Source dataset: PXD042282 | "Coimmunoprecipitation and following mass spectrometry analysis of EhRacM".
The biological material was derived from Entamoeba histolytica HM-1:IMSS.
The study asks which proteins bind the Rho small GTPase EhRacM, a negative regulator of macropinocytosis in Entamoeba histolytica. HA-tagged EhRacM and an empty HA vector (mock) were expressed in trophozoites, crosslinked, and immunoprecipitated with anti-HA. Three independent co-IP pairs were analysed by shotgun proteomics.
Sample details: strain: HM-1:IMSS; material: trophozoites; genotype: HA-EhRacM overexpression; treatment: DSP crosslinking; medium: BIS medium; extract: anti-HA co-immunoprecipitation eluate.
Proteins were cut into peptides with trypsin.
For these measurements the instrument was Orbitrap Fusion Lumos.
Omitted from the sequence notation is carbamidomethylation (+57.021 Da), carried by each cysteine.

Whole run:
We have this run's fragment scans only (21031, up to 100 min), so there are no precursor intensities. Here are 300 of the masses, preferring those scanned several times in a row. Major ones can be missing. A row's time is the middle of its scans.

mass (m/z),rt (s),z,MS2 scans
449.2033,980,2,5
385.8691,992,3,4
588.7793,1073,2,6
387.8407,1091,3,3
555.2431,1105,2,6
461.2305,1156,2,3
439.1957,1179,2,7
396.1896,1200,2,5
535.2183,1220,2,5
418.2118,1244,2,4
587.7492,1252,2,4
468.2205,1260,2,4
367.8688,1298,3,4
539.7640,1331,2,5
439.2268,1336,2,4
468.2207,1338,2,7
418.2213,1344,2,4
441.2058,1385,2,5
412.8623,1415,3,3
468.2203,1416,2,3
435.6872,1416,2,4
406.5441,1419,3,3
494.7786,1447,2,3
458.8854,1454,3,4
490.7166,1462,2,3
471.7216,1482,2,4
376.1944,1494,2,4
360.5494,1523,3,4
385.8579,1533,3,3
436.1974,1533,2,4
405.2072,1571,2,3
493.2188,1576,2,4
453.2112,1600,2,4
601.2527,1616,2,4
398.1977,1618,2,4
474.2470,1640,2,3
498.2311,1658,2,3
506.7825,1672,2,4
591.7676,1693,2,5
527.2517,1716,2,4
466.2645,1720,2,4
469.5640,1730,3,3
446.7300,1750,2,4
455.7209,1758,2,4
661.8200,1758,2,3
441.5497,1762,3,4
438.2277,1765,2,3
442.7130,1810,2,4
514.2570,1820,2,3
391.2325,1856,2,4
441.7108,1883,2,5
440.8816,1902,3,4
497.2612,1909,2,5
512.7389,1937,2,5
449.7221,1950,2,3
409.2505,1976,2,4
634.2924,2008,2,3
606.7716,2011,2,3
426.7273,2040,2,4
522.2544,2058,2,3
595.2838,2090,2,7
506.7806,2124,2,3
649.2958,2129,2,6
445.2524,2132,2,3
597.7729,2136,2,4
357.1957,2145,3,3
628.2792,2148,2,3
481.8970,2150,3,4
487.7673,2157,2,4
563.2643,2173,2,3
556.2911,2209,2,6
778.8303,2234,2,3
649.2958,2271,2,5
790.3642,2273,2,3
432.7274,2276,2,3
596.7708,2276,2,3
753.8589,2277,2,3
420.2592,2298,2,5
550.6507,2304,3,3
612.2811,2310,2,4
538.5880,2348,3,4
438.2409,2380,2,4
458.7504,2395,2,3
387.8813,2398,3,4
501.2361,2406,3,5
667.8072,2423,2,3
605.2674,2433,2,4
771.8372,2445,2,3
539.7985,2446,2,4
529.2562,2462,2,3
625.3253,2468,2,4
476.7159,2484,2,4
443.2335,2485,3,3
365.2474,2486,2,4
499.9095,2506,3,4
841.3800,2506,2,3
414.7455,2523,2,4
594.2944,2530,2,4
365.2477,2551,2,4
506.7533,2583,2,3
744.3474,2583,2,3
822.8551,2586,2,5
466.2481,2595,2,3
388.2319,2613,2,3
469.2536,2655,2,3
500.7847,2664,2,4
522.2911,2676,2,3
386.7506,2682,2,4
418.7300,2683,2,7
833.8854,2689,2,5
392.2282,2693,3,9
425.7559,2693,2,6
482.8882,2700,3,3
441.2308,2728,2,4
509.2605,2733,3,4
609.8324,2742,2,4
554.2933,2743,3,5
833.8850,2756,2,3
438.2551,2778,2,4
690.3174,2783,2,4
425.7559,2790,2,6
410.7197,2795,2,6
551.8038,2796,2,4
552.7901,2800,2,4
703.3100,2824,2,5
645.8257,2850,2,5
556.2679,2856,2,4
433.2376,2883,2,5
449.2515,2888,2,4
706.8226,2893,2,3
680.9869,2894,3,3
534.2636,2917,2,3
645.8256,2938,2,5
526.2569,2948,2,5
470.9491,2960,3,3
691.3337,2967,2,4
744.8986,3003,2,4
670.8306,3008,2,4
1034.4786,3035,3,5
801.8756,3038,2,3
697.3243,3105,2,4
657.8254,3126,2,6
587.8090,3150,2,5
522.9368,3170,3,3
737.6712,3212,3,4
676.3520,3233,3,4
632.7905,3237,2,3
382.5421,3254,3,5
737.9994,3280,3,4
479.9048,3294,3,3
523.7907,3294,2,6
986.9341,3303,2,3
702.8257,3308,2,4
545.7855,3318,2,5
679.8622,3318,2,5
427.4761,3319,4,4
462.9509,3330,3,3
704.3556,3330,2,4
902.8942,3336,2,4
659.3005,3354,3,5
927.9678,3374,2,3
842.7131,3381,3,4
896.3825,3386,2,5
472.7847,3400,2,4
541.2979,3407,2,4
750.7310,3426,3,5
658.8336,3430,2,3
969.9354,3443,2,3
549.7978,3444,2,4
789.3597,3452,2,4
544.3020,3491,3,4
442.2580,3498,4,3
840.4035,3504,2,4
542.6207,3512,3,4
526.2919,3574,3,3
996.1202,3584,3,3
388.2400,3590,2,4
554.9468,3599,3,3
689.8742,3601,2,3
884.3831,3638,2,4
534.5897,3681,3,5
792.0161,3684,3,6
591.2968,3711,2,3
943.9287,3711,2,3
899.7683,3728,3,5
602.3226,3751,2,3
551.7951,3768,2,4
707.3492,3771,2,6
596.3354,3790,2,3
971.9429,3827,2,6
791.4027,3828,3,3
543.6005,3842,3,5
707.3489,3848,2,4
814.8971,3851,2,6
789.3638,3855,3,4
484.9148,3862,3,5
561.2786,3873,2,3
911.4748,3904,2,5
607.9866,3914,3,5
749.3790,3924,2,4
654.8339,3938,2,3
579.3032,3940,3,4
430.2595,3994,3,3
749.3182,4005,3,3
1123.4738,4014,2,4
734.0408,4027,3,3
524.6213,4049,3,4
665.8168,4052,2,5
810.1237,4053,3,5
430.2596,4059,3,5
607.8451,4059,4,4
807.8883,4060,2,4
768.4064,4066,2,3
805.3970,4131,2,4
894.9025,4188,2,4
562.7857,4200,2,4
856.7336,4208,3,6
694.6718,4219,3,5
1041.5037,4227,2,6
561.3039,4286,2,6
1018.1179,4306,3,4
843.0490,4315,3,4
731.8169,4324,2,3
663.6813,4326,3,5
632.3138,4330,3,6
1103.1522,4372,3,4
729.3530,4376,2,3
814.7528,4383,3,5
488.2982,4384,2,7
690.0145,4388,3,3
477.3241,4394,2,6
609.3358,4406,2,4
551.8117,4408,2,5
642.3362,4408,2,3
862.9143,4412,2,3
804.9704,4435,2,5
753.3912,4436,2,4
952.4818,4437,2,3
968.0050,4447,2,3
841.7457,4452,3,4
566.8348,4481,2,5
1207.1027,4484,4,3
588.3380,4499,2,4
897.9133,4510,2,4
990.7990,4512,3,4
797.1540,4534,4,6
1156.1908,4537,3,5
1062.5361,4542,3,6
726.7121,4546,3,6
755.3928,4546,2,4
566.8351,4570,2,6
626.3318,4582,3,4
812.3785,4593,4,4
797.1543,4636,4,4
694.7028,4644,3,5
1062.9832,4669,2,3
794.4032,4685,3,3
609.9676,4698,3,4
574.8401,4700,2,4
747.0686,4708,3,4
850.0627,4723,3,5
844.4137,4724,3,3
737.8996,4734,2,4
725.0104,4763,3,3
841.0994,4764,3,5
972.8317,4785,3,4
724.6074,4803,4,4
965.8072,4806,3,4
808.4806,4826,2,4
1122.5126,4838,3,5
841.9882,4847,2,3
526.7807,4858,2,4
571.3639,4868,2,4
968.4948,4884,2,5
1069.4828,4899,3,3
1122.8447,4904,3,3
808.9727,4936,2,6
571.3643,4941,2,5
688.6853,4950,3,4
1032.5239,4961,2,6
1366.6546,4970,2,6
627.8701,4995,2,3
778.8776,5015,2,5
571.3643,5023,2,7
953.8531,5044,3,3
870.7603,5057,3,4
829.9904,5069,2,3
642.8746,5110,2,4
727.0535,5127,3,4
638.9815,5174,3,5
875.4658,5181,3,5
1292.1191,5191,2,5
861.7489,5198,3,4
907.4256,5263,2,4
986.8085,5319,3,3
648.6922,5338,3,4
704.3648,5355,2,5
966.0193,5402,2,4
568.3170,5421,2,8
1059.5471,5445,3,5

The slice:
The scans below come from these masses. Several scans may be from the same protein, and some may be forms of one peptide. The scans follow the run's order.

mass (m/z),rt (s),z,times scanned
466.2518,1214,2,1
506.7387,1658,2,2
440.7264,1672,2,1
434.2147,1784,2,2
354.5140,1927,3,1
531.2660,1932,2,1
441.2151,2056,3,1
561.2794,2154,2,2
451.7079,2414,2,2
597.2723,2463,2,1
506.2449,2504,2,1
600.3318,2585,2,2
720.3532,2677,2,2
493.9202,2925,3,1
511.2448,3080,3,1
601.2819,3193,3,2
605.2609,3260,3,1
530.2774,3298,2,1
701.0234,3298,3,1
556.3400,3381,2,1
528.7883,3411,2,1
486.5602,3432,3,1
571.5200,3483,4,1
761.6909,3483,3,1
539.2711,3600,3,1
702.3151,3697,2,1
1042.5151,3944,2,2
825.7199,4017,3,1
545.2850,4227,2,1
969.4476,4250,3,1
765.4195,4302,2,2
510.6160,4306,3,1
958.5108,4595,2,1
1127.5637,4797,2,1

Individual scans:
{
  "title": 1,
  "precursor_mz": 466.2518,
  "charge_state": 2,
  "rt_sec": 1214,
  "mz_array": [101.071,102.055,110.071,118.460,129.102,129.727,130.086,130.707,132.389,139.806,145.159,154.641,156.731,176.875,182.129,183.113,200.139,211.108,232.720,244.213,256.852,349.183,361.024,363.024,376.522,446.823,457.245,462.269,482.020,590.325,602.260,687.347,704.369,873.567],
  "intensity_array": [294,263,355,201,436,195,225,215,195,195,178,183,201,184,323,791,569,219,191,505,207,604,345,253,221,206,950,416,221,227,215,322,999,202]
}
Interpretation: QVNQISSR (prob. 0.99)
Marked peaks:
* 101.07 = a(1)
* 200.14 = a(2)
* 211.11 = b(2)-NH3
* 349.18 = y(3)
* 457.25 = precursor-H2O^2+
* 462.27 = y(4)
* 590.33 = y(5)
* 687.35 = y(6)-NH3
* 704.37 = y(6)

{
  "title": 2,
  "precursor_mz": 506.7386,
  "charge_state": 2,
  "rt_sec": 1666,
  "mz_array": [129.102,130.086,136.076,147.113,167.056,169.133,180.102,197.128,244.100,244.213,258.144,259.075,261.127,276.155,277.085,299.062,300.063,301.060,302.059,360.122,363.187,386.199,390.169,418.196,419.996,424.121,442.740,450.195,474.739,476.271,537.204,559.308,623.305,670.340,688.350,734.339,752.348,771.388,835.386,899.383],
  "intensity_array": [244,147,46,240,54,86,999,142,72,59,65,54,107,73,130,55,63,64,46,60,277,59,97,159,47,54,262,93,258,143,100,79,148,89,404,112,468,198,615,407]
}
Interpretation: IM[+15.9949]EM[+15.9949]ISEK (prob. 0.99)
Marked peaks:
* 129.10 = y(1)-H2O
* 130.09 = y(1)-NH3
* 147.11 = y(1)
* 197.13 = b(2)-CH4SO
* 258.14 = y(2)-H2O
* 261.13 = b(2)
* 276.16 = y(2)
* 363.19 = y(3)
* 390.17 = b(3)
* 418.20 = y(7)-CH4SO^2+
* 424.12 = int(M[+15.9949]EM[+15.9949])
* 450.20 = y(7)^2+
* 474.74 = precursor-CH4SO^2+
* 476.27 = y(4)
* 537.20 = b(4)
* 559.31 = y(5)-CH4SO
* 623.31 = y(5)
* 688.35 = y(6)-CH4SO
* 734.34 = y(6)-H2O
* 752.35 = y(6)
* 835.39 = y(7)-CH4SO
* 899.38 = y(7)

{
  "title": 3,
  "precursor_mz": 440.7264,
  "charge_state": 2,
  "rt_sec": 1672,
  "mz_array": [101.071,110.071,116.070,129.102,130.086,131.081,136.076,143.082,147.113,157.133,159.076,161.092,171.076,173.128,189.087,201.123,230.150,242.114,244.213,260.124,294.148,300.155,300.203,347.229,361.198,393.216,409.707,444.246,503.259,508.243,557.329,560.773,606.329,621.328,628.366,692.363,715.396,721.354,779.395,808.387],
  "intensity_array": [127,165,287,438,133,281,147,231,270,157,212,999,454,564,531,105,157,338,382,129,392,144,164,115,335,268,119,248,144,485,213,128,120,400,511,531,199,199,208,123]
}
Interpretation: TSAIDVM[+15.9949]K (prob. 0.99)
Marked peaks:
* 129.10 = y(1)-H2O
* 130.09 = y(1)-NH3
* 131.08 = int(SA-CO)
* 147.11 = y(1)
* 159.08 = int(SA)
* 161.09 = a(2)
* 171.08 = b(2)-H2O
* 189.09 = b(2)
* 230.15 = y(2)-CH4SO
* 242.11 = b(3)-H2O
* 260.12 = b(3)
* 294.15 = y(2)
* 300.16 = int(AID)
* 393.22 = y(3)
* 444.25 = y(4)-CH4SO
* 508.24 = y(4)
* 557.33 = y(5)-CH4SO
* 621.33 = y(5)
* 628.37 = y(6)-CH4SO
* 692.36 = y(6)
* 715.40 = y(7)-CH4SO
* 779.40 = y(7)

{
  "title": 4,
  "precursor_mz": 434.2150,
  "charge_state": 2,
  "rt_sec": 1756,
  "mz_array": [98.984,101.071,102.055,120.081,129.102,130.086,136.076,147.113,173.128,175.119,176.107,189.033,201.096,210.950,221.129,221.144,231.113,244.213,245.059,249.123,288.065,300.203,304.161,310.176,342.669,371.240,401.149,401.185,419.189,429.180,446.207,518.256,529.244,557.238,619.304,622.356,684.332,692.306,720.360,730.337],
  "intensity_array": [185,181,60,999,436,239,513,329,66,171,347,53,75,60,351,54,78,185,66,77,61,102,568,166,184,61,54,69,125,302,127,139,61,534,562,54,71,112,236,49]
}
Interpretation: FTTVDER (prob. 0.99)
Marked peaks:
* 102.06 = E immonium
* 120.08 = F immonium
* 175.12 = y(1)
* 221.13 = a(2)
* 231.11 = b(2)-H2O
* 249.12 = b(2)
* 304.16 = y(2)
* 419.19 = y(3)
* 518.26 = y(4)
* 619.30 = y(5)

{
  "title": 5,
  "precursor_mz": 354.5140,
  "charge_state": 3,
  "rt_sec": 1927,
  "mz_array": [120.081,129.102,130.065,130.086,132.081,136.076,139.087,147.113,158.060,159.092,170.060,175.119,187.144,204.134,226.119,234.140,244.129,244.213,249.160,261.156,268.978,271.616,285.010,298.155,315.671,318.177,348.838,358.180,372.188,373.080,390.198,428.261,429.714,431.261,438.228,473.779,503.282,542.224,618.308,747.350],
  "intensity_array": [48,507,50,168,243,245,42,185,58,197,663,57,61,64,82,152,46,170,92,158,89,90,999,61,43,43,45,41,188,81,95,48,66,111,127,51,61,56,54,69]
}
Interpretation: WKEDLENK (prob. 0.99)
Marked peaks:
* 129.10 = y(1)-H2O
* 130.09 = y(1)-NH3
* 147.11 = y(1)
* 159.09 = W immonium
* 244.13 = y(2)-NH3
* 261.16 = y(2)
* 271.62 = b(4)-NH3^2+
* 298.16 = b(2)-NH3
* 348.84 = precursor-NH3^3+
* 372.19 = y(3)-H2O
* 390.20 = y(3)
* 429.71 = y(7)-NH3^2+
* 438.23 = y(7)^2+
* 503.28 = y(4)
* 542.22 = b(4)-NH3
* 618.31 = y(5)
* 747.35 = y(6)

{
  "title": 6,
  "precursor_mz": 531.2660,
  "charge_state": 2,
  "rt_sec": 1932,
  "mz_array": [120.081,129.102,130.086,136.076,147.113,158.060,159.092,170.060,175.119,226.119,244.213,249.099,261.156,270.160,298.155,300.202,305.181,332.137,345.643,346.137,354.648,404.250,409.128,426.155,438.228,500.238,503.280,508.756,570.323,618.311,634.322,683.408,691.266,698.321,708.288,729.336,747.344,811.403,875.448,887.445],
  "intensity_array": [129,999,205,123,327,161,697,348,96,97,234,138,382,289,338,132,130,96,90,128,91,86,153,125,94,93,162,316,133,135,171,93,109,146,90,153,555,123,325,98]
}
Same neutral mass as scan 5, in a different charge state and at about the same time. Shared peaks include that scan's y(1), y(2), y(4), y(5), y(6) and y(7)^2+.
Interpretation: WKEDLENK (prob. 0.99)
Marked peaks:
* 129.10 = y(1)-H2O
* 130.09 = y(1)-NH3
* 147.11 = y(1)
* 159.09 = W immonium
* 261.16 = y(2)
* 298.16 = b(2)-NH3
* 438.23 = y(7)^2+
* 503.28 = y(4)
* 618.31 = y(5)
* 729.34 = y(6)-H2O
* 747.34 = y(6)
* 875.45 = y(7)
Likely co-fragmented peptide: QHCPNAALM[+15.9949]M[+15.9949]VGTK/3 at m/z 530.58, with y(3) 305.18, y(4) 404.25, b(3) 426.16, y(6) 698.32, b(6) 708.29, y(7) 811.40

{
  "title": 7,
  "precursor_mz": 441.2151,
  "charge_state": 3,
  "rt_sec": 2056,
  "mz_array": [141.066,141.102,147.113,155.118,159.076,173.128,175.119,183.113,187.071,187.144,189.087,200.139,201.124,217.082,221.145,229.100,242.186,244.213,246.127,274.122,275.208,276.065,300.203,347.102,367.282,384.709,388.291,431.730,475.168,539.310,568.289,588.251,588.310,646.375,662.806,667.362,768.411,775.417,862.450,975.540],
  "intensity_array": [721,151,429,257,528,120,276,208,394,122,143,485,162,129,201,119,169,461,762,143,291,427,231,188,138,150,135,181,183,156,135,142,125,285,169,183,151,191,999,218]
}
Interpretation: ADCLSEEELKK (prob. 0.99)
Marked peaks:
* 147.11 = y(1)
* 159.08 = a(2)
* 187.07 = b(2)
* 275.21 = y(2)
* 347.10 = b(3)
* 388.29 = y(3)
* 431.73 = y(7)^2+
* 475.17 = int(SEEE)
* 568.29 = y(9)^2+
* 646.38 = y(5)
* 775.42 = y(6)
* 862.45 = y(7)
* 975.54 = y(8)

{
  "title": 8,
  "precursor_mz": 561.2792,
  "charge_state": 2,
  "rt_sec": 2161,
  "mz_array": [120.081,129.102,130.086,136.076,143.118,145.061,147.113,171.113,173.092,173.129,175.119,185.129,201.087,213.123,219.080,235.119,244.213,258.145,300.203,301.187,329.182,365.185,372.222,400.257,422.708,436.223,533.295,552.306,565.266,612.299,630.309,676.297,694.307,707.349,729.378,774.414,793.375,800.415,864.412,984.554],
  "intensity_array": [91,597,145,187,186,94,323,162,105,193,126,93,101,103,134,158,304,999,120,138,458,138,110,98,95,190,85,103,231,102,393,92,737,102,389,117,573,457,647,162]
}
Interpretation: SGLAVEEAM[+15.9949]AK (prob. 0.99)
Marked peaks:
* 129.10 = y(1)-H2O
* 130.09 = y(1)-NH3
* 143.12 = int(GL-CO)
* 145.06 = b(2)
* 147.11 = y(1)
* 171.11 = int(GL)
* 173.09 = int(EA-CO)
* 185.13 = int(LA)
* 201.09 = int(EA)
* 219.08 = int(AM[+15.9949])
* 258.15 = b(3)
* 301.19 = a(4)
* 329.18 = b(4)
* 365.19 = y(3)
* 372.22 = y(4)-CH4SO
* 436.22 = y(4)
* 565.27 = y(5)
* 630.31 = y(6)-CH4SO
* 676.30 = y(6)-H2O
* 694.31 = y(6)
* 729.38 = y(7)-CH4SO
* 793.38 = y(7)
* 800.42 = y(8)-CH4SO
* 864.41 = y(8)

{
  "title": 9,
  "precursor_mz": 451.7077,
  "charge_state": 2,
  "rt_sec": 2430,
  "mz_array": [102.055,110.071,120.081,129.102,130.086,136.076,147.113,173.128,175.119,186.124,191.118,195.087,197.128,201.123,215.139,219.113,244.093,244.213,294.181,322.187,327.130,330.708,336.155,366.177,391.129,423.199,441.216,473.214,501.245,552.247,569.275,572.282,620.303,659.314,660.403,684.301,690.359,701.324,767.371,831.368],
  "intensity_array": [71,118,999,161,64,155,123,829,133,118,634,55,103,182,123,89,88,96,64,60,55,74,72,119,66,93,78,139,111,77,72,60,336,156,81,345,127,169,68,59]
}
Interpretation: AFDQM[+15.9949]FK (prob. 0.99)
Marked peaks:
* 120.08 = F immonium
* 129.10 = y(1)-H2O
* 130.09 = y(1)-NH3
* 147.11 = y(1)
* 191.12 = a(2)
* 219.11 = b(2)
* 294.18 = y(2)
* 391.13 = int(DQM[+15.9949])
* 441.22 = y(3)
* 552.25 = y(4)-NH3
* 569.28 = y(4)
* 620.30 = y(5)-CH4SO
* 684.30 = y(5)
* 767.37 = y(6)-CH4SO
* 831.37 = y(6)

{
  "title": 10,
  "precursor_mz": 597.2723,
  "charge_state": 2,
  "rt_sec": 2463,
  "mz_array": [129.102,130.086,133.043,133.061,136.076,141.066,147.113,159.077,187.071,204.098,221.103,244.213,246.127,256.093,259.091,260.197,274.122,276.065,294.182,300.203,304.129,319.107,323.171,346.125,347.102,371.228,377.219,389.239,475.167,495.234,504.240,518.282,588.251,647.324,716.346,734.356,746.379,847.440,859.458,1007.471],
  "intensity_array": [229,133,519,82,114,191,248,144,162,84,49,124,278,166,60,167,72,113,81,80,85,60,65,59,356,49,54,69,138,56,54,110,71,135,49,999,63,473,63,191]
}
Relative to scan 7, this peptide measures about 128.09 Da lighter. Recurring here: that scan's b(2), b(3) and y(1). Shifted by that mass: scan 7's y(3) to 260.20 (y(2) here), y(5) to 518.28 (y(4) here), y(6) to 647.32 (y(5) here), y(7) to 734.36 (y(6) here), y(8) to 847.44 (y(7) here).
Interpretation: ADCLSEEELK (prob. 0.99)
Marked peaks:
* 129.10 = y(1)-H2O
* 130.09 = y(1)-NH3
* 133.04 = C(cam) immonium
* 147.11 = y(1)
* 159.08 = a(2)
* 187.07 = b(2)
* 246.13 = int(CL-CO)
* 259.09 = int(EE)
* 260.20 = y(2)
* 274.12 = int(CL)
* 276.07 = int(DC)
* 319.11 = a(3)
* 346.13 = int(SEE)
* 347.10 = b(3)
* 371.23 = y(3)-H2O
* 389.24 = y(3)
* 475.17 = int(SEEE)
* 495.23 = y(8)-H2O^2+
* 504.24 = y(8)^2+
* 518.28 = y(4)
* 647.32 = y(5)
* 716.35 = y(6)-H2O
* 734.36 = y(6)
* 847.44 = y(7)
* 1007.47 = y(8)

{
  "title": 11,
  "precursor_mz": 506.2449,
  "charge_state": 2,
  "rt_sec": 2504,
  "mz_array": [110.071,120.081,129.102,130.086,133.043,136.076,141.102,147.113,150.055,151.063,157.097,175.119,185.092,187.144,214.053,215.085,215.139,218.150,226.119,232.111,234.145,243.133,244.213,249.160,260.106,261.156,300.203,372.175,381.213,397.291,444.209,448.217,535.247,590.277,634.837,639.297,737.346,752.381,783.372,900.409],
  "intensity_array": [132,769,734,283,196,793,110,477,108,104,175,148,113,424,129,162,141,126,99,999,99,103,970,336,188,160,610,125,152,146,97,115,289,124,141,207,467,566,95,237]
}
Interpretation: CVIEEYAK (prob. 0.99)
Marked peaks:
* 129.10 = y(1)-H2O
* 130.09 = y(1)-NH3
* 133.04 = a(1)
* 136.08 = Y immonium
* 147.11 = y(1)
* 218.15 = y(2)
* 232.11 = a(2)
* 260.11 = b(2)
* 372.18 = int(IEE)
* 381.21 = y(3)
* 639.30 = y(5)
* 752.38 = y(6)

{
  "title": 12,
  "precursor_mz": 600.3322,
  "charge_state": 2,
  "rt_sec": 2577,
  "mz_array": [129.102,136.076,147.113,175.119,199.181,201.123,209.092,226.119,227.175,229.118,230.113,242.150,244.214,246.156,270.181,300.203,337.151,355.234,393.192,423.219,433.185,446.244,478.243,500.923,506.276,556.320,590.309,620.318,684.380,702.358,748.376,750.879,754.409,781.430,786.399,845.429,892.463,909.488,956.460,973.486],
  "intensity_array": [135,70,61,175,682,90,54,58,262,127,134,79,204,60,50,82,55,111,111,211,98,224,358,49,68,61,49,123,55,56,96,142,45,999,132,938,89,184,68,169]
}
Interpretation: LIQPQNIM[+15.9949]AR (prob. 0.99)
Marked peaks:
* 175.12 = y(1)
* 199.18 = a(2)
* 226.12 = int(QP)
* 227.18 = b(2)
* 242.15 = int(IQ)
* 246.16 = y(2)
* 355.23 = b(3)
* 393.19 = y(3)
* 423.22 = y(7)^2+
* 506.28 = y(4)
* 556.32 = y(5)-CH4SO
* 620.32 = y(5)
* 684.38 = y(6)-CH4SO
* 748.38 = y(6)
* 781.43 = y(7)-CH4SO
* 845.43 = y(7)
* 909.49 = y(8)-CH4SO
* 956.46 = y(8)-NH3
* 973.49 = y(8)

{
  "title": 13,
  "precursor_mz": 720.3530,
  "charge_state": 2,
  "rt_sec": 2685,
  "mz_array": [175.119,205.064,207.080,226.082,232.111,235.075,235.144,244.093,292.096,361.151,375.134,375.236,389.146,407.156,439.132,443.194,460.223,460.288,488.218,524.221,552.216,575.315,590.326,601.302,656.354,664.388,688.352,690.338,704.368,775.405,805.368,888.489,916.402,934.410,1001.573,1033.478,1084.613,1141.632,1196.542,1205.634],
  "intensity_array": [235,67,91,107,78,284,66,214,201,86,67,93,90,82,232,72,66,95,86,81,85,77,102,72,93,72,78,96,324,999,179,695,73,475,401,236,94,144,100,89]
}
Interpretation: M[+15.9949]SGM[+15.9949]LLANNTSIR (prob. 0.99)
Marked peaks:
* 175.12 = y(1)
* 205.06 = int(GM[+15.9949])
* 207.08 = a(2)
* 235.08 = b(2)
* 292.10 = b(3)
* 375.13 = b(4)-CH4SO
* 375.24 = y(3)
* 439.13 = b(4)
* 488.22 = b(5)-CH4SO
* 524.22 = a(5)
* 552.22 = b(5)
* 590.33 = y(5)
* 601.30 = b(6)-CH4SO
* 688.35 = precursor-CH4SO^2+
* 704.37 = y(6)
* 775.41 = y(7)
* 888.49 = y(8)
* 1001.57 = y(9)
* 1084.61 = y(10)-CH4SO
* 1141.63 = y(11)-CH4SO
* 1205.63 = y(11)
Likely co-fragmented peptide: ENYVEDDDATLR/2 at m/z 720.32, with b(2) 244.09, b(3) 407.16, y(4) 460.29, y(5) 575.32, y(6) 690.34, y(7) 805.37, y(8) 934.41, y(9) 1033.48, y(10) 1196.54

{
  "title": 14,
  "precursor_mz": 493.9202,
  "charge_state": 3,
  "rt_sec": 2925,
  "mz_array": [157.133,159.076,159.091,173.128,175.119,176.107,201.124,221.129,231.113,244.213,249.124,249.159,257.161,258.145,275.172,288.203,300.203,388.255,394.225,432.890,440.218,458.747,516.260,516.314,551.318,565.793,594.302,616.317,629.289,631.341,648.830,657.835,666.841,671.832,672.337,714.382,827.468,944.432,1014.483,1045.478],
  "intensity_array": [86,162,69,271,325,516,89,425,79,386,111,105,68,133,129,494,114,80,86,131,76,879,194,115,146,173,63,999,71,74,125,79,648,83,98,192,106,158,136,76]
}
Interpretation: FTTVDERDVELR (prob. 0.99)
Marked peaks:
* 173.13 = int(TV-CO)
* 175.12 = y(1)
* 201.12 = int(TV)
* 221.13 = a(2)
* 231.11 = b(2)-H2O
* 249.12 = b(2)
* 288.20 = y(2)
* 394.23 = y(6)^2+
* 458.75 = y(7)^2+
* 516.26 = y(8)^2+
* 516.31 = y(4)
* 565.79 = y(9)^2+
* 616.32 = y(10)^2+
* 631.34 = y(5)
* 657.84 = y(11)-H2O^2+
* 666.84 = y(11)^2+
* 1014.48 = y(8)-NH3

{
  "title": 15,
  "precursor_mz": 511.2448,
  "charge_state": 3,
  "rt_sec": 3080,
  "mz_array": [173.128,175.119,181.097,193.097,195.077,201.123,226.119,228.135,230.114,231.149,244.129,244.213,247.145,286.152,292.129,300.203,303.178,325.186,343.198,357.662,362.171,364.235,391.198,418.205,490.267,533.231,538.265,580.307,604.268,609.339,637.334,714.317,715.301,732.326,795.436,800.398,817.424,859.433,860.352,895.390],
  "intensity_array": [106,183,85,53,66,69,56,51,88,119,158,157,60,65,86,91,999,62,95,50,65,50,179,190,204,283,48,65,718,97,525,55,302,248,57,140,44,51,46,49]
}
Interpretation: KDVFFYQADDQR (prob. 0.99)
Marked peaks:
* 175.12 = y(1)
* 226.12 = b(2)-H2O
* 244.13 = b(2)
* 247.15 = int(VF)
* 286.15 = y(2)-NH3
* 292.13 = int(YQ)
* 303.18 = y(2)
* 325.19 = b(3)-H2O
* 343.20 = b(3)
* 357.66 = y(6)-H2O^2+
* 362.17 = int(DVF)
* 418.21 = y(3)
* 490.27 = b(4)
* 533.23 = y(4)
* 604.27 = y(5)
* 609.34 = a(5)
* 637.33 = b(5)
* 714.32 = y(6)-H2O
* 715.30 = y(6)-NH3
* 732.33 = y(6)
* 800.40 = b(6)
* 895.39 = y(7)

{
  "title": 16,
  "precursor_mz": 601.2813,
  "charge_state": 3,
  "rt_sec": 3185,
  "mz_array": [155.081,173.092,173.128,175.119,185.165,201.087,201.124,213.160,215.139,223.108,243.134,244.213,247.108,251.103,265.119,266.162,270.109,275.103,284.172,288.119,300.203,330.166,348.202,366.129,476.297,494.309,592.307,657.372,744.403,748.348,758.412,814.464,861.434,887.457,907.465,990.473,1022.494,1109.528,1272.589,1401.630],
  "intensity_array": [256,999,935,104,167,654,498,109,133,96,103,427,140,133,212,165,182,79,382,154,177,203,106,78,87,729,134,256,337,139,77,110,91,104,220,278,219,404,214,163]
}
Interpretation: AESIEYSDYSYPIHK (prob. 0.99)
Marked peaks:
* 173.09 = a(2)
* 173.13 = int(SI-CO)
* 201.09 = b(2)
* 201.12 = int(SI)
* 215.14 = int(IE-CO)
* 223.11 = int(YS-CO)
* 243.13 = int(IE)
* 251.10 = int(YS)
* 266.16 = y(2)-H2O
* 270.11 = b(3)-H2O
* 284.17 = y(2)
* 288.12 = b(3)
* 330.17 = int(ESI)
* 348.20 = int(PIH)
* 366.13 = int(YSD)
* 476.30 = y(4)-H2O
* 494.31 = y(4)
* 657.37 = y(5)
* 744.40 = y(6)
* 907.47 = y(7)
* 1022.49 = y(8)
* 1109.53 = y(9)
* 1272.59 = y(10)
* 1401.63 = y(11)

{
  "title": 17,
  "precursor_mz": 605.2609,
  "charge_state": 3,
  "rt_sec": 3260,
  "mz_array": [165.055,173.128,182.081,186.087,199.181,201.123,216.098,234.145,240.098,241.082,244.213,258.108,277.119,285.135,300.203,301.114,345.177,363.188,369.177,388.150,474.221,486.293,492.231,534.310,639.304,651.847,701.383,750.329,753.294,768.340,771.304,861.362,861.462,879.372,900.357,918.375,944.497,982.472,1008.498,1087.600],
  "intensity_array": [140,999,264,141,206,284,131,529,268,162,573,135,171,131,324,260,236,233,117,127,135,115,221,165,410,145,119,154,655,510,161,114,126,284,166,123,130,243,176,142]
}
Interpretation: EQFHDNFQEFEESK (prob. 0.99)
Marked peaks:
* 234.15 = y(2)
* 240.10 = b(2)-H2O
* 241.08 = b(2)-NH3
* 258.11 = b(2)
* 277.12 = int(EF)
* 285.14 = int(FH)
* 345.18 = y(3)-H2O
* 363.19 = y(3)
* 388.15 = b(3)-NH3
* 474.22 = y(4)-H2O
* 492.23 = y(4)
* 639.30 = y(5)
* 750.33 = y(6)-H2O
* 753.29 = b(6)-H2O
* 768.34 = y(6)
* 771.30 = b(6)
* 879.37 = y(7)-NH3
* 900.36 = b(7)-H2O
* 918.38 = b(7)

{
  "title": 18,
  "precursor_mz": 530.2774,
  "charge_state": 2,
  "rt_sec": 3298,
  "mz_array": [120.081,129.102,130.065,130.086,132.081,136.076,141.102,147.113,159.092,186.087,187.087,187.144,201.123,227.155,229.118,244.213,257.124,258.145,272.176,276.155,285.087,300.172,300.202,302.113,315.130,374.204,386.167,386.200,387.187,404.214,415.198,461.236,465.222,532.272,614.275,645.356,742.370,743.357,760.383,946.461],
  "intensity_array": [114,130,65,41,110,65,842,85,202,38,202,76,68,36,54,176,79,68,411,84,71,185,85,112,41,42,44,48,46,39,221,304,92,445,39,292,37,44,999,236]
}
Interpretation: LWDIAGQEK (prob. 0.99)
Marked peaks:
* 129.10 = y(1)-H2O
* 130.09 = y(1)-NH3
* 147.11 = y(1)
* 159.09 = W immonium
* 186.09 = int(GQ)
* 201.12 = int(DI-CO)
* 229.12 = int(DI)
* 257.12 = int(AGQ)
* 258.15 = y(2)-H2O
* 272.18 = a(2)
* 276.16 = y(2)
* 300.17 = b(2)
* 302.11 = int(WD)
* 315.13 = int(GQE)
* 386.17 = int(AGQE)
* 386.20 = y(3)-H2O
* 387.19 = y(3)-NH3
* 404.21 = y(3)
* 415.20 = b(3)
* 461.24 = y(4)
* 465.22 = y(8)-NH3^2+
* 532.27 = y(5)
* 645.36 = y(6)
* 742.37 = y(7)-H2O
* 743.36 = y(7)-NH3
* 760.38 = y(7)
* 946.46 = y(8)

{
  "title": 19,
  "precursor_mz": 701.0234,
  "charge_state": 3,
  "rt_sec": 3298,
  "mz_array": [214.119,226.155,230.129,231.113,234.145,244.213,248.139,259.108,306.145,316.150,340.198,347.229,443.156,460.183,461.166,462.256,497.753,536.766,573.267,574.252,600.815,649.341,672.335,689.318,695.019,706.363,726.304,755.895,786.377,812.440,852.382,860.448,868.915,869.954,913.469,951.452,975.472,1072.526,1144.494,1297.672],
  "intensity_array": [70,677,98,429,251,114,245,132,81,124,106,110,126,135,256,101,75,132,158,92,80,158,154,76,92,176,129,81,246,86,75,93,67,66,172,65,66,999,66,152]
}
Interpretation: QFSDLVNPKPDANNVDISK (prob. 0.99)
Marked peaks:
* 214.12 = int(VN)
* 226.16 = int(PK)
* 234.15 = y(2)
* 248.14 = a(2)
* 259.11 = b(2)-NH3
* 316.15 = int(SDL)
* 340.20 = int(NPK)
* 347.23 = y(3)
* 460.18 = b(4)-H2O
* 461.17 = b(4)-NH3
* 462.26 = y(4)
* 536.77 = y(10)^2+
* 573.27 = b(5)-H2O
* 574.25 = b(5)-NH3
* 600.82 = y(11)^2+
* 649.34 = y(12)^2+
* 672.34 = b(6)-H2O
* 695.02 = precursor-H2O^3+
* 706.36 = y(13)^2+
* 755.90 = y(14)^2+
* 786.38 = b(7)-H2O
* 812.44 = y(15)^2+
* 860.45 = y(8)
* 868.92 = b(16)-H2O^2+
* 869.95 = y(16)^2+
* 913.47 = y(17)^2+
* 975.47 = y(9)
* 1072.53 = y(10)
* 1297.67 = y(12)

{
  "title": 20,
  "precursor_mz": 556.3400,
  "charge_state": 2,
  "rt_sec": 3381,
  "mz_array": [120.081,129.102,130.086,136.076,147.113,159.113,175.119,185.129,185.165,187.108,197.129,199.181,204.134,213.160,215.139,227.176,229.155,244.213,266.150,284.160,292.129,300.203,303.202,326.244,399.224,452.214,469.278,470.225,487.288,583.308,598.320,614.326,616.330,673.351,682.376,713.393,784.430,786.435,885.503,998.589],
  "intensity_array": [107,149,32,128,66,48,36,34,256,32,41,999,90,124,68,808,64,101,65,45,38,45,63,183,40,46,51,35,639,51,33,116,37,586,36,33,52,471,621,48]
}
Interpretation: IIVIGEPSVGK (prob. 0.99)
Marked peaks:
* 129.10 = y(1)-H2O
* 130.09 = y(1)-NH3
* 147.11 = y(1)
* 185.17 = int(IV-CO)
* 187.11 = y(2)-NH3
* 199.18 = a(2)
* 204.13 = y(2)
* 213.16 = int(IV)
* 227.18 = b(2)
* 266.15 = int(PSV-H2O)
* 284.16 = int(PSV)
* 303.20 = y(3)
* 326.24 = b(3)
* 399.22 = int(VIGE)
* 469.28 = y(5)-H2O
* 487.29 = y(5)
* 598.32 = y(6)-H2O
* 616.33 = y(6)
* 673.35 = y(7)
* 786.44 = y(8)
* 885.50 = y(9)
* 998.59 = y(10)

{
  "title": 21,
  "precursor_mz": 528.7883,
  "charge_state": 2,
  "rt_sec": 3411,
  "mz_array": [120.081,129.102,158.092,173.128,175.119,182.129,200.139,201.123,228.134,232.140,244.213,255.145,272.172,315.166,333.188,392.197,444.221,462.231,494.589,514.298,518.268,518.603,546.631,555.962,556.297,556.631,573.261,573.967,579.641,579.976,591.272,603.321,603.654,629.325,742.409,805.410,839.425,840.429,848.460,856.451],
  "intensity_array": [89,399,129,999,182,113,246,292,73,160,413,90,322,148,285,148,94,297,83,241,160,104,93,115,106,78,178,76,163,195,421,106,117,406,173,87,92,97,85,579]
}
Interpretation: SINIDLEPR (prob. 0.99)
Marked peaks:
* 158.09 = y(1)-NH3
* 173.13 = a(2)
* 175.12 = y(1)
* 200.14 = int(IN-CO)
* 201.12 = b(2)
* 228.13 = int(IN)
* 255.15 = y(2)-NH3
* 272.17 = y(2)
* 315.17 = b(3)
* 514.30 = y(4)
* 629.33 = y(5)
* 742.41 = y(6)
* 839.43 = y(7)-NH3
* 840.43 = y(7)-NH3 isotope
* 856.45 = y(7)

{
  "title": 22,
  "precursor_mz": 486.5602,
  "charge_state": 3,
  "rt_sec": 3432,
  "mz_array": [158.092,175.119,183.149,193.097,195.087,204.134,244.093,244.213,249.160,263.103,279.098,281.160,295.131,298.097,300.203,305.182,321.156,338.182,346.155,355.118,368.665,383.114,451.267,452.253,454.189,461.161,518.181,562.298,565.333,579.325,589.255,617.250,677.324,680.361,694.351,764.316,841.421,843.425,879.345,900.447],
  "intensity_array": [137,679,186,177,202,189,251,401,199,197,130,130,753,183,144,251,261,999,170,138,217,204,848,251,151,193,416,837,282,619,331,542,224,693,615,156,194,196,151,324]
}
Interpretation: YCHGVFDQLYR (prob. 0.99)
Marked peaks:
* 158.09 = y(1)-NH3
* 175.12 = y(1)
* 195.09 = int(HG)
* 244.09 = int(DQ)
* 263.10 = int(FD)
* 298.10 = int(CH)
* 321.16 = y(2)-NH3
* 338.18 = y(2)
* 355.12 = int(CHG)
* 451.27 = y(3)
* 454.19 = int(CHGV)
* 461.16 = b(3)
* 518.18 = b(4)
* 562.30 = y(4)-NH3
* 579.33 = y(4)
* 589.26 = a(5)
* 617.25 = b(5)
* 677.32 = y(5)-NH3
* 694.35 = y(5)
* 764.32 = b(6)
* 841.42 = y(6)
* 879.35 = b(7)

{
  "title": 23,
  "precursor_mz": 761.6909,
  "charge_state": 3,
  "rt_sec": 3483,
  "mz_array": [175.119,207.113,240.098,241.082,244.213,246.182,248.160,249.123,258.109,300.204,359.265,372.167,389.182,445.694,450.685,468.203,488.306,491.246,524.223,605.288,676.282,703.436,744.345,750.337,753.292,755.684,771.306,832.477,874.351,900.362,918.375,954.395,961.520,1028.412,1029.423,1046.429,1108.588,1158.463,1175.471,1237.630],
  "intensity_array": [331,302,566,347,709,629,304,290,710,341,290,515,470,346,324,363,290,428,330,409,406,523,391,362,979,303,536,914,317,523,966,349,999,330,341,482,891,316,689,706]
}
Compared with scan 17, this peptide measures about 469.29 Da heavier. Shared peaks include scan 17's b(2), b(6) and b(7). Shifted by that mass: that scan's y(2) to 703.44 (y(6) here), y(3) to 832.48 (y(7) here), y(4) to 961.52 (y(8) here), y(5) to 1108.59 (y(9) here), y(6) to 1237.63 (y(10) here).
Interpretation: EQFHDNFQEFEESKEIVK (prob. 0.99)
Marked peaks:
* 240.10 = b(2)-H2O
* 241.08 = b(2)-NH3
* 246.18 = y(2)
* 258.11 = b(2)
* 359.27 = y(3)
* 450.69 = b(7)-H2O^2+
* 488.31 = y(4)
* 524.22 = b(4)-H2O
* 703.44 = y(6)
* 753.29 = b(6)-H2O
* 755.68 = precursor-H2O^3+
* 771.31 = b(6)
* 832.48 = y(7)
* 900.36 = b(7)-H2O
* 918.38 = b(7)
* 954.40 = b(15)-NH3^2+
* 961.52 = y(8)
* 1046.43 = b(8)
* 1108.59 = y(9)
* 1175.47 = b(9)
* 1237.63 = y(10)

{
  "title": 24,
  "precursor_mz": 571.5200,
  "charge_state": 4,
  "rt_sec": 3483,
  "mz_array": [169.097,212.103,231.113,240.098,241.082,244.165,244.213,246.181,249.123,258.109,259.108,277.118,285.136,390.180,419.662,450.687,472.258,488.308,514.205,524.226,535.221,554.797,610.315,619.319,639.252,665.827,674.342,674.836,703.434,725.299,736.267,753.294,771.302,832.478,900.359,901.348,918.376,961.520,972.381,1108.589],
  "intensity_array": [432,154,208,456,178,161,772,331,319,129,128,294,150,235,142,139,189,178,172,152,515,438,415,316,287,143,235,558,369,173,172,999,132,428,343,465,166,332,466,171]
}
The same neutral mass as scan 23, in a different charge state and at about the same time. Shared peaks include that scan's b(6), b(7), y(2), y(4), y(6), y(7), y(8) and y(9).
Interpretation: EQFHDNFQEFEESKEIVK (prob. 0.99)
Marked peaks:
* 240.10 = b(2)-H2O
* 241.08 = b(2)-NH3
* 246.18 = y(2)
* 249.12 = int(EF-CO)
* 258.11 = b(2)
* 259.11 = int(EF-H2O)
* 277.12 = int(EF)
* 285.14 = int(FH)
* 390.18 = int(NFQ)
* 450.69 = b(7)-H2O^2+
* 472.26 = y(8)-H2O^2+
* 488.31 = y(4)
* 514.21 = int(FHDN)
* 524.23 = b(4)-H2O
* 554.80 = y(9)^2+
* 610.32 = y(10)-H2O^2+
* 619.32 = y(10)^2+
* 639.25 = b(5)-H2O
* 674.34 = y(11)-H2O^2+
* 674.84 = y(11)-NH3^2+
* 703.43 = y(6)
* 753.29 = b(6)-H2O
* 771.30 = b(6)
* 832.48 = y(7)
* 900.36 = b(7)-H2O
* 901.35 = b(7)-NH3
* 918.38 = b(7)
* 961.52 = y(8)
* 1108.59 = y(9)

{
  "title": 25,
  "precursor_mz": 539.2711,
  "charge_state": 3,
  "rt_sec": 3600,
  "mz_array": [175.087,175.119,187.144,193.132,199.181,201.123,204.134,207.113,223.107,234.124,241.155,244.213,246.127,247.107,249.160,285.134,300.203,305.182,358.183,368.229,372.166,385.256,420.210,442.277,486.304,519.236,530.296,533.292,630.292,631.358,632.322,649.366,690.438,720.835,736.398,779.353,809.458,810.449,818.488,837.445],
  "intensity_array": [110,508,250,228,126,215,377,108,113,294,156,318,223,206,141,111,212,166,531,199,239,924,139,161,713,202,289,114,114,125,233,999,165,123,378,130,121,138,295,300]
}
Interpretation: FSHFLM[+15.9949]TSYTPLR (prob. 0.99)
Marked peaks:
* 175.12 = y(1)
* 193.13 = y(3)^2+
* 207.11 = a(2)
* 285.13 = int(HF)
* 368.23 = y(3)-NH3
* 372.17 = b(3)
* 385.26 = y(3)
* 486.30 = y(4)
* 519.24 = b(4)
* 631.36 = y(5)-H2O
* 632.32 = b(5)
* 649.37 = y(5)
* 736.40 = y(6)
* 779.35 = b(6)
* 837.45 = y(7)

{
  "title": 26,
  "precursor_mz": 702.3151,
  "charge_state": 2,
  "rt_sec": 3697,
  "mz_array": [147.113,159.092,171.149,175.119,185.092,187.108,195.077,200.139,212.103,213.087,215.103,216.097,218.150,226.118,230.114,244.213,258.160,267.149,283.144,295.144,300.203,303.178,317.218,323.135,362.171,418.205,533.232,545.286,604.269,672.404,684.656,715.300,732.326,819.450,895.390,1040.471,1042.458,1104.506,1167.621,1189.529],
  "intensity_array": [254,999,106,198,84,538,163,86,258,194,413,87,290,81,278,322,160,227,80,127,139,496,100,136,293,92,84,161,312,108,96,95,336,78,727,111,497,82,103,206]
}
Against scan 15, the neutral mass is about 128.10 Da lighter. The peaks in common include that scan's y(1), y(2), y(3), y(4), y(5), y(6) and y(7). Shifted by that mass: that scan's b(3) to 215.10 (b(2) here), b(4) to 362.17 (b(3) here).
Interpretation: DVFFYQADDQR (prob. 0.99)
Marked peaks:
* 175.12 = y(1)
* 187.11 = a(2)
* 215.10 = b(2)
* 267.15 = int(FF-CO)
* 295.14 = int(FF)
* 303.18 = y(2)
* 362.17 = b(3)
* 418.21 = y(3)
* 533.23 = y(4)
* 604.27 = y(5)
* 715.30 = y(6)-NH3
* 732.33 = y(6)
* 895.39 = y(7)
* 1042.46 = y(8)
* 1189.53 = y(9)

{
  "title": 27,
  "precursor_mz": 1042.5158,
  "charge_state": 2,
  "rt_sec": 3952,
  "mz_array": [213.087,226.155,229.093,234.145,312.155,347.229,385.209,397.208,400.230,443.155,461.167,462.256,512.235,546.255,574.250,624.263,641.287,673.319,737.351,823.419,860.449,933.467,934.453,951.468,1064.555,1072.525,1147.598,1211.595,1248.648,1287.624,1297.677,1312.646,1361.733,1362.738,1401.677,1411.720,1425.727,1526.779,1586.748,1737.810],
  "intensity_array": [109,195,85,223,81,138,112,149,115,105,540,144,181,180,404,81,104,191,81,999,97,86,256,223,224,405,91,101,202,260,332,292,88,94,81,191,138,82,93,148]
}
Compared with scan 19, the neutral mass is about 17.03 Da lighter. Shared peaks include that scan's y(2), y(3), y(4), y(8), y(10) and y(12).
Interpretation: [-17.0265]-QFSDLVNPKPDANNVDISK (prob. 0.99)
Marked peaks:
* 234.15 = y(2)
* 347.23 = y(3)
* 443.16 = b(4)-H2O
* 461.17 = b(4)
* 462.26 = y(4)
* 546.26 = a(5)
* 574.25 = b(5)
* 673.32 = b(6)
* 860.45 = y(8)
* 1072.53 = y(10)
* 1297.68 = y(12)
* 1411.72 = y(13)
* 1737.81 = b(16)
Likely co-fragmented peptide: ETVNNTLTM[+15.9949]IQPTLDSYK/2 at m/z 1042.51, with y(3) 397.21, y(4) 512.24, y(7) 823.42, y(10) 1211.60, y(11) 1312.65, y(12) 1425.73, y(13) 1526.78

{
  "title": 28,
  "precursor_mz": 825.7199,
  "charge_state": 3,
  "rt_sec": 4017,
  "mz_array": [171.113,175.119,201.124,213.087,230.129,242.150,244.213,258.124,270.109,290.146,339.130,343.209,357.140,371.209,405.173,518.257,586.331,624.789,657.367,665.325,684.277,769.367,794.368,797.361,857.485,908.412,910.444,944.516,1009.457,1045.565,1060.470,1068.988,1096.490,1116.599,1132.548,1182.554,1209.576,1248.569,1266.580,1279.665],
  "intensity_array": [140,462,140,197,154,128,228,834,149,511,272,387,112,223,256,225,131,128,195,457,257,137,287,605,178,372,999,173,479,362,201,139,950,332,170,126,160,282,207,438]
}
Interpretation: ICSEHGILPDGSLSTNEFIDDR (prob. 0.98)
Marked peaks:
* 171.11 = int(GI)
* 175.12 = y(1)
* 201.12 = int(SL)
* 213.09 = int(PD)
* 270.11 = int(PDG)
* 290.15 = y(2)
* 357.14 = int(PDGS)
* 405.17 = y(3)
* 518.26 = y(4)
* 624.79 = b(12)-H2O^2+
* 665.33 = y(5)
* 684.28 = b(6)
* 769.37 = a(7)
* 794.37 = y(6)
* 797.36 = b(7)
* 908.41 = y(7)
* 910.44 = b(8)
* 1009.46 = y(8)
* 1096.49 = y(9)
* 1209.58 = y(10)
* 1248.57 = b(12)-H2O
* 1266.58 = b(12)

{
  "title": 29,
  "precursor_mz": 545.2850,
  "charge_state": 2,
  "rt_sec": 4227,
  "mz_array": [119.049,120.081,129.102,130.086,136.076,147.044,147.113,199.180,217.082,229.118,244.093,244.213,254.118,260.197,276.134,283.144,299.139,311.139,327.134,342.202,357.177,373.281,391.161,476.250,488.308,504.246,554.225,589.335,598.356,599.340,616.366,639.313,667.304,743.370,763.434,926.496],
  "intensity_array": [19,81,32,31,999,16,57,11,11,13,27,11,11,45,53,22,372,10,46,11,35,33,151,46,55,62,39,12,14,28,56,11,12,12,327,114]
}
Interpretation: YYFQDILK (prob. 0.99)
Marked peaks:
* 120.08 = F immonium
* 129.10 = y(1)-H2O
* 130.09 = y(1)-NH3
* 136.08 = Y immonium
* 147.11 = y(1)
* 229.12 = int(DI)
* 244.09 = int(QD)
* 260.20 = y(2)
* 276.13 = int(FQ)
* 283.14 = int(YF-CO)
* 299.14 = a(2)
* 311.14 = int(YF)
* 327.13 = b(2)
* 342.20 = int(DIL)
* 357.18 = int(QDI)
* 373.28 = y(3)
* 391.16 = int(FQD)
* 488.31 = y(4)
* 504.25 = int(FQDI)
* 554.23 = int(YFQD)
* 598.36 = y(5)-H2O
* 599.34 = y(5)-NH3
* 616.37 = y(5)
* 763.43 = y(6)
* 926.50 = y(7)

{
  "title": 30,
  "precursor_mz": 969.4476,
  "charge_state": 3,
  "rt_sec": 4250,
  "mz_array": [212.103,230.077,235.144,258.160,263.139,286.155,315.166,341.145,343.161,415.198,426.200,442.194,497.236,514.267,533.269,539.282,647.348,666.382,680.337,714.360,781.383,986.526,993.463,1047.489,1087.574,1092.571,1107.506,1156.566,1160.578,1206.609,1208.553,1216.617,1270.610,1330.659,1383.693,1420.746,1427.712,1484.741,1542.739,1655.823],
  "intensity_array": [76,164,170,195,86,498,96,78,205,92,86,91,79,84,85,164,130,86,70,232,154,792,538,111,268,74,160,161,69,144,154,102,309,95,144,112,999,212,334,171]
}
Interpretation: VYYN[+0.9840]GAHGAIIM[+15.9949]YDLTNPDTFAATDR (prob. 0.80)
Marked peaks:
* 235.14 = a(2)
* 263.14 = b(2)
* 426.20 = b(3)
* 497.24 = y(9)^2+
* 533.27 = y(5)
* 680.34 = y(6)
* 781.38 = y(7)
* 993.46 = y(9)
* 1047.49 = b(10)
* 1107.51 = y(10)
* 1160.58 = b(11)
* 1208.55 = y(11)

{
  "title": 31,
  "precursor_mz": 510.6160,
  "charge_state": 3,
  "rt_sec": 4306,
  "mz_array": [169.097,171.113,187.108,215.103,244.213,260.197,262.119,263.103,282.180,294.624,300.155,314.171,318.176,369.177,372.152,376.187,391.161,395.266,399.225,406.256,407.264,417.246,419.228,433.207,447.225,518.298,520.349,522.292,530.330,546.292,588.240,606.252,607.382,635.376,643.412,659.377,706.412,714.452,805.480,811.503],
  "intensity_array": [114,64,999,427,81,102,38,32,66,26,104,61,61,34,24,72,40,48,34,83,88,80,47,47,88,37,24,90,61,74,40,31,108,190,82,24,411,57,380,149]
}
Interpretation: FNEQSIPALLVGNK (prob. 0.99)
Marked peaks:
* 262.12 = b(2)
* 318.18 = y(3)
* 391.16 = b(3)
* 406.26 = y(8)^2+
* 417.25 = y(4)
* 530.33 = y(5)
* 588.24 = b(5)-H2O
* 606.25 = b(5)
* 643.41 = y(6)
* 714.45 = y(7)
* 811.50 = y(8)
Likely co-fragmented peptide: DVVAIDFIK/2 at m/z 510.29, with b(2) 215.10, y(2) 260.20, b(3) 314.17, y(3) 407.26, y(4) 522.29, y(5) 635.38, y(6) 706.41, y(7) 805.48

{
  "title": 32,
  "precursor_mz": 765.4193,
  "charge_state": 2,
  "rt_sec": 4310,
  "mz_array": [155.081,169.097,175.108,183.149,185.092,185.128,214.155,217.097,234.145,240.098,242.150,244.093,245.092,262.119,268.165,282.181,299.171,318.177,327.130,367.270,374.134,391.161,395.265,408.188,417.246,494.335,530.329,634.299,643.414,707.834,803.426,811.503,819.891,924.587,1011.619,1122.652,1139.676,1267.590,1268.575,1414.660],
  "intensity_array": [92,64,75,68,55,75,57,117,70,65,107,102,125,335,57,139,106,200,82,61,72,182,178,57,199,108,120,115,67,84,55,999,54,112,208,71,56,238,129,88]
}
The same neutral mass as scan 31, in a different charge state and at about the same time. Recurring here: that scan's b(2), b(3), y(3), y(4), y(5), y(6) and y(8).
Interpretation: FNEQSIPALLVGNK (prob. 0.99)
Marked peaks:
* 169.10 = int(PA)
* 185.13 = int(AL)
* 244.09 = int(NE)
* 245.09 = b(2)-NH3
* 262.12 = b(2)
* 282.18 = int(IPA)
* 318.18 = y(3)
* 374.13 = b(3)-NH3
* 391.16 = b(3)
* 395.27 = int(IPAL)
* 417.25 = y(4)
* 494.34 = int(PALLV)
* 530.33 = y(5)
* 643.41 = y(6)
* 811.50 = y(8)
* 924.59 = y(9)
* 1011.62 = y(10)
* 1122.65 = y(11)-NH3
* 1139.68 = y(11)

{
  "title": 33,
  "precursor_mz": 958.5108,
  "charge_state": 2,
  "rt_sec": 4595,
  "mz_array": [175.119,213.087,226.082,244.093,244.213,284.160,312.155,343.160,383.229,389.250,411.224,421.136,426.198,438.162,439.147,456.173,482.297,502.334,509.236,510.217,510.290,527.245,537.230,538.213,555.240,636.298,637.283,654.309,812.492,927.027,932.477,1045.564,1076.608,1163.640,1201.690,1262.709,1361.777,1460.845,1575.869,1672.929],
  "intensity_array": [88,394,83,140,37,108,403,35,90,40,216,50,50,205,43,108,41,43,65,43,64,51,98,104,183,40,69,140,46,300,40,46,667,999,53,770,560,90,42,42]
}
Interpretation: ENPDVVVSPYNSILTLR (prob. 0.99)
Marked peaks:
* 175.12 = y(1)
* 213.09 = int(PD)
* 226.08 = b(2)-H2O
* 244.09 = b(2)
* 284.16 = int(VSP)
* 312.16 = int(PDV)
* 383.23 = int(VVSP)
* 389.25 = y(3)
* 411.22 = int(PDVV)
* 426.20 = int(NPDV)
* 438.16 = b(4)-H2O
* 439.15 = b(4)-NH3
* 456.17 = b(4)
* 502.33 = y(4)
* 510.29 = int(PDVVV)
* 527.25 = a(5)
* 537.23 = b(5)-H2O
* 538.21 = b(5)-NH3
* 555.24 = b(5)
* 636.30 = b(6)-H2O
* 637.28 = b(6)-NH3
* 654.31 = b(6)
* 1076.61 = y(9)
* 1163.64 = y(10)
* 1262.71 = y(11)
* 1361.78 = y(12)
* 1460.85 = y(13)
* 1575.87 = y(14)
* 1672.93 = y(15)

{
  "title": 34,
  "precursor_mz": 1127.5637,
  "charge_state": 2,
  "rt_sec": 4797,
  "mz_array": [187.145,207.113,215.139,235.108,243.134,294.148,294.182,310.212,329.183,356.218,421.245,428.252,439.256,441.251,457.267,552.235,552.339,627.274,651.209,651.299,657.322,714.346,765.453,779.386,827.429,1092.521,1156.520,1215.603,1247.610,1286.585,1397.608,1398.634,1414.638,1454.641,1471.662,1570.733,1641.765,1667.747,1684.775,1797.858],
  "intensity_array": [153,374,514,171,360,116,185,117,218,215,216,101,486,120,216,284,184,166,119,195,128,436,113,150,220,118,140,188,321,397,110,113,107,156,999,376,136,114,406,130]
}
Interpretation: EIITLNVGQCGNQLGSEFFK (prob. 0.99)
Marked peaks:
* 215.14 = a(2)
* 243.13 = b(2)
* 294.18 = y(2)
* 329.18 = int(TLN)
* 356.22 = b(3)
* 428.25 = int(TLNV)
* 439.26 = b(4)-H2O
* 441.25 = y(3)
* 457.27 = b(4)
* 552.34 = b(5)-H2O
* 657.32 = y(5)
* 714.35 = y(6)
* 765.45 = b(7)-H2O
* 827.43 = y(7)
* 1286.59 = y(11)
* 1397.61 = y(12)-NH3
* 1414.64 = y(12)
* 1454.64 = y(13)-NH3
* 1471.66 = y(13)
* 1570.73 = y(14)
* 1667.75 = y(15)-NH3
* 1684.78 = y(15)
* 1797.86 = y(16)

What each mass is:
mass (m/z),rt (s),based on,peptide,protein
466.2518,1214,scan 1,QVNQISSR,G-TUB
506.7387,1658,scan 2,IM[+15.9949]EM[+15.9949]ISEK,G-TUB
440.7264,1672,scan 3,TSAIDVM[+15.9949]K,G-TUB
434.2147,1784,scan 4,FTTVDER,Ras-related protein Rab (A0A8U0WPU0)
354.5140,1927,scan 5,WKEDLENK,Ras-related protein Rab (A0A8U0WPU0)
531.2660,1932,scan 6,WKEDLENK,Ras-related protein Rab (A0A8U0WPU0)
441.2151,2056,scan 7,ADCLSEEELKK,Ras-related protein Rab (A0A8U0WPU0)
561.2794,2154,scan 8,SGLAVEEAM[+15.9949]AK,Ras-related protein Rab (A0A8U0WPU0)
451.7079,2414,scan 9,AFDQM[+15.9949]FK,G-TUB
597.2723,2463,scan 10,ADCLSEEELK,Ras-related protein Rab (A0A8U0WPU0)
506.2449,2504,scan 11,CVIEEYAK,G-TUB
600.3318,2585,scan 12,LIQPQNIM[+15.9949]AR,G-TUB
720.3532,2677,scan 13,M[+15.9949]SGM[+15.9949]LLANNTSIR,G-TUB
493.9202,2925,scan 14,FTTVDERDVELR,Ras-related protein Rab (A0A8U0WPU0)
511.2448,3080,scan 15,KDVFFYQADDQR,G-TUB
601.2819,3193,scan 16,AESIEYSDYSYPIHK,G-TUB
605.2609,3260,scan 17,EQFHDNFQEFEESK,G-TUB
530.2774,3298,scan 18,LWDIAGQEK,Ras-related protein Rab (A0A8U0WPU0)
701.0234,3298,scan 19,QFSDLVNPKPDANNVDISK,Ras-related protein Rab (A0A8U0WPU0)
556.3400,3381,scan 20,IIVIGEPSVGK,Ras-related protein Rab (A0A8U0WPU0)
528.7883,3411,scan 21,SINIDLEPR,G-TUB
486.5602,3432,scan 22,YCHGVFDQLYR,Ras-related protein Rab (A0A8U0WPU0)
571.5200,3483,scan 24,EQFHDNFQEFEESKEIVK,G-TUB
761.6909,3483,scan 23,EQFHDNFQEFEESKEIVK,G-TUB
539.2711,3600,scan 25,FSHFLM[+15.9949]TSYTPLR,G-TUB
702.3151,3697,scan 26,DVFFYQADDQR,G-TUB
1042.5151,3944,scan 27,[-17.0265]-QFSDLVNPKPDANNVDISK,Ras-related protein Rab (A0A8U0WPU0)
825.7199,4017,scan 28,ICSEHGILPDGSLSTNEFIDDR,G-TUB
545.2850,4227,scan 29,YYFQDILK,G-TUB
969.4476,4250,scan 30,VYYN[+0.9840]GAHGAIIM[+15.9949]YDLTNPDTFAATDR (uncertain),"Ras-related protein Rab (A0A8U0WPU0), if the peptide is right"
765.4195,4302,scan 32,FNEQSIPALLVGNK,Ras-related protein Rab (A0A8U0WPU0)
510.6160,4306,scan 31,FNEQSIPALLVGNK,Ras-related protein Rab (A0A8U0WPU0)
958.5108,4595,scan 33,ENPDVVVSPYNSILTLR,G-TUB
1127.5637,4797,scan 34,EIITLNVGQCGNQLGSEFFK,G-TUB

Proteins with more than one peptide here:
- Scans 1, 2, 3, 9, 11, 12, 13, 15, 16, 17, 21, 23, 24, 25, 26, 28, 29, 33 and 34: 18 peptides of Tubulin gamma chain (G-TUB, P54401). These scans cover residues 4-23, 25-58, 63-71, 150-157, 172-188, 260-288, 290-299, 363-390 and 400-440 of its 452 residues.
- Scans 4, 5, 6, 7, 8, 10, 14, 18, 19, 20, 22, 27, 31 and 32: 11 peptides of Ras-related protein Rab (EHI_177520, A0A8U0WPU0). These scans cover residues 12-22, 29-39, 50-70, 103-110, 113-137, 161-171 and 179-197 of its 209 residues. Scan 30 may belong here too.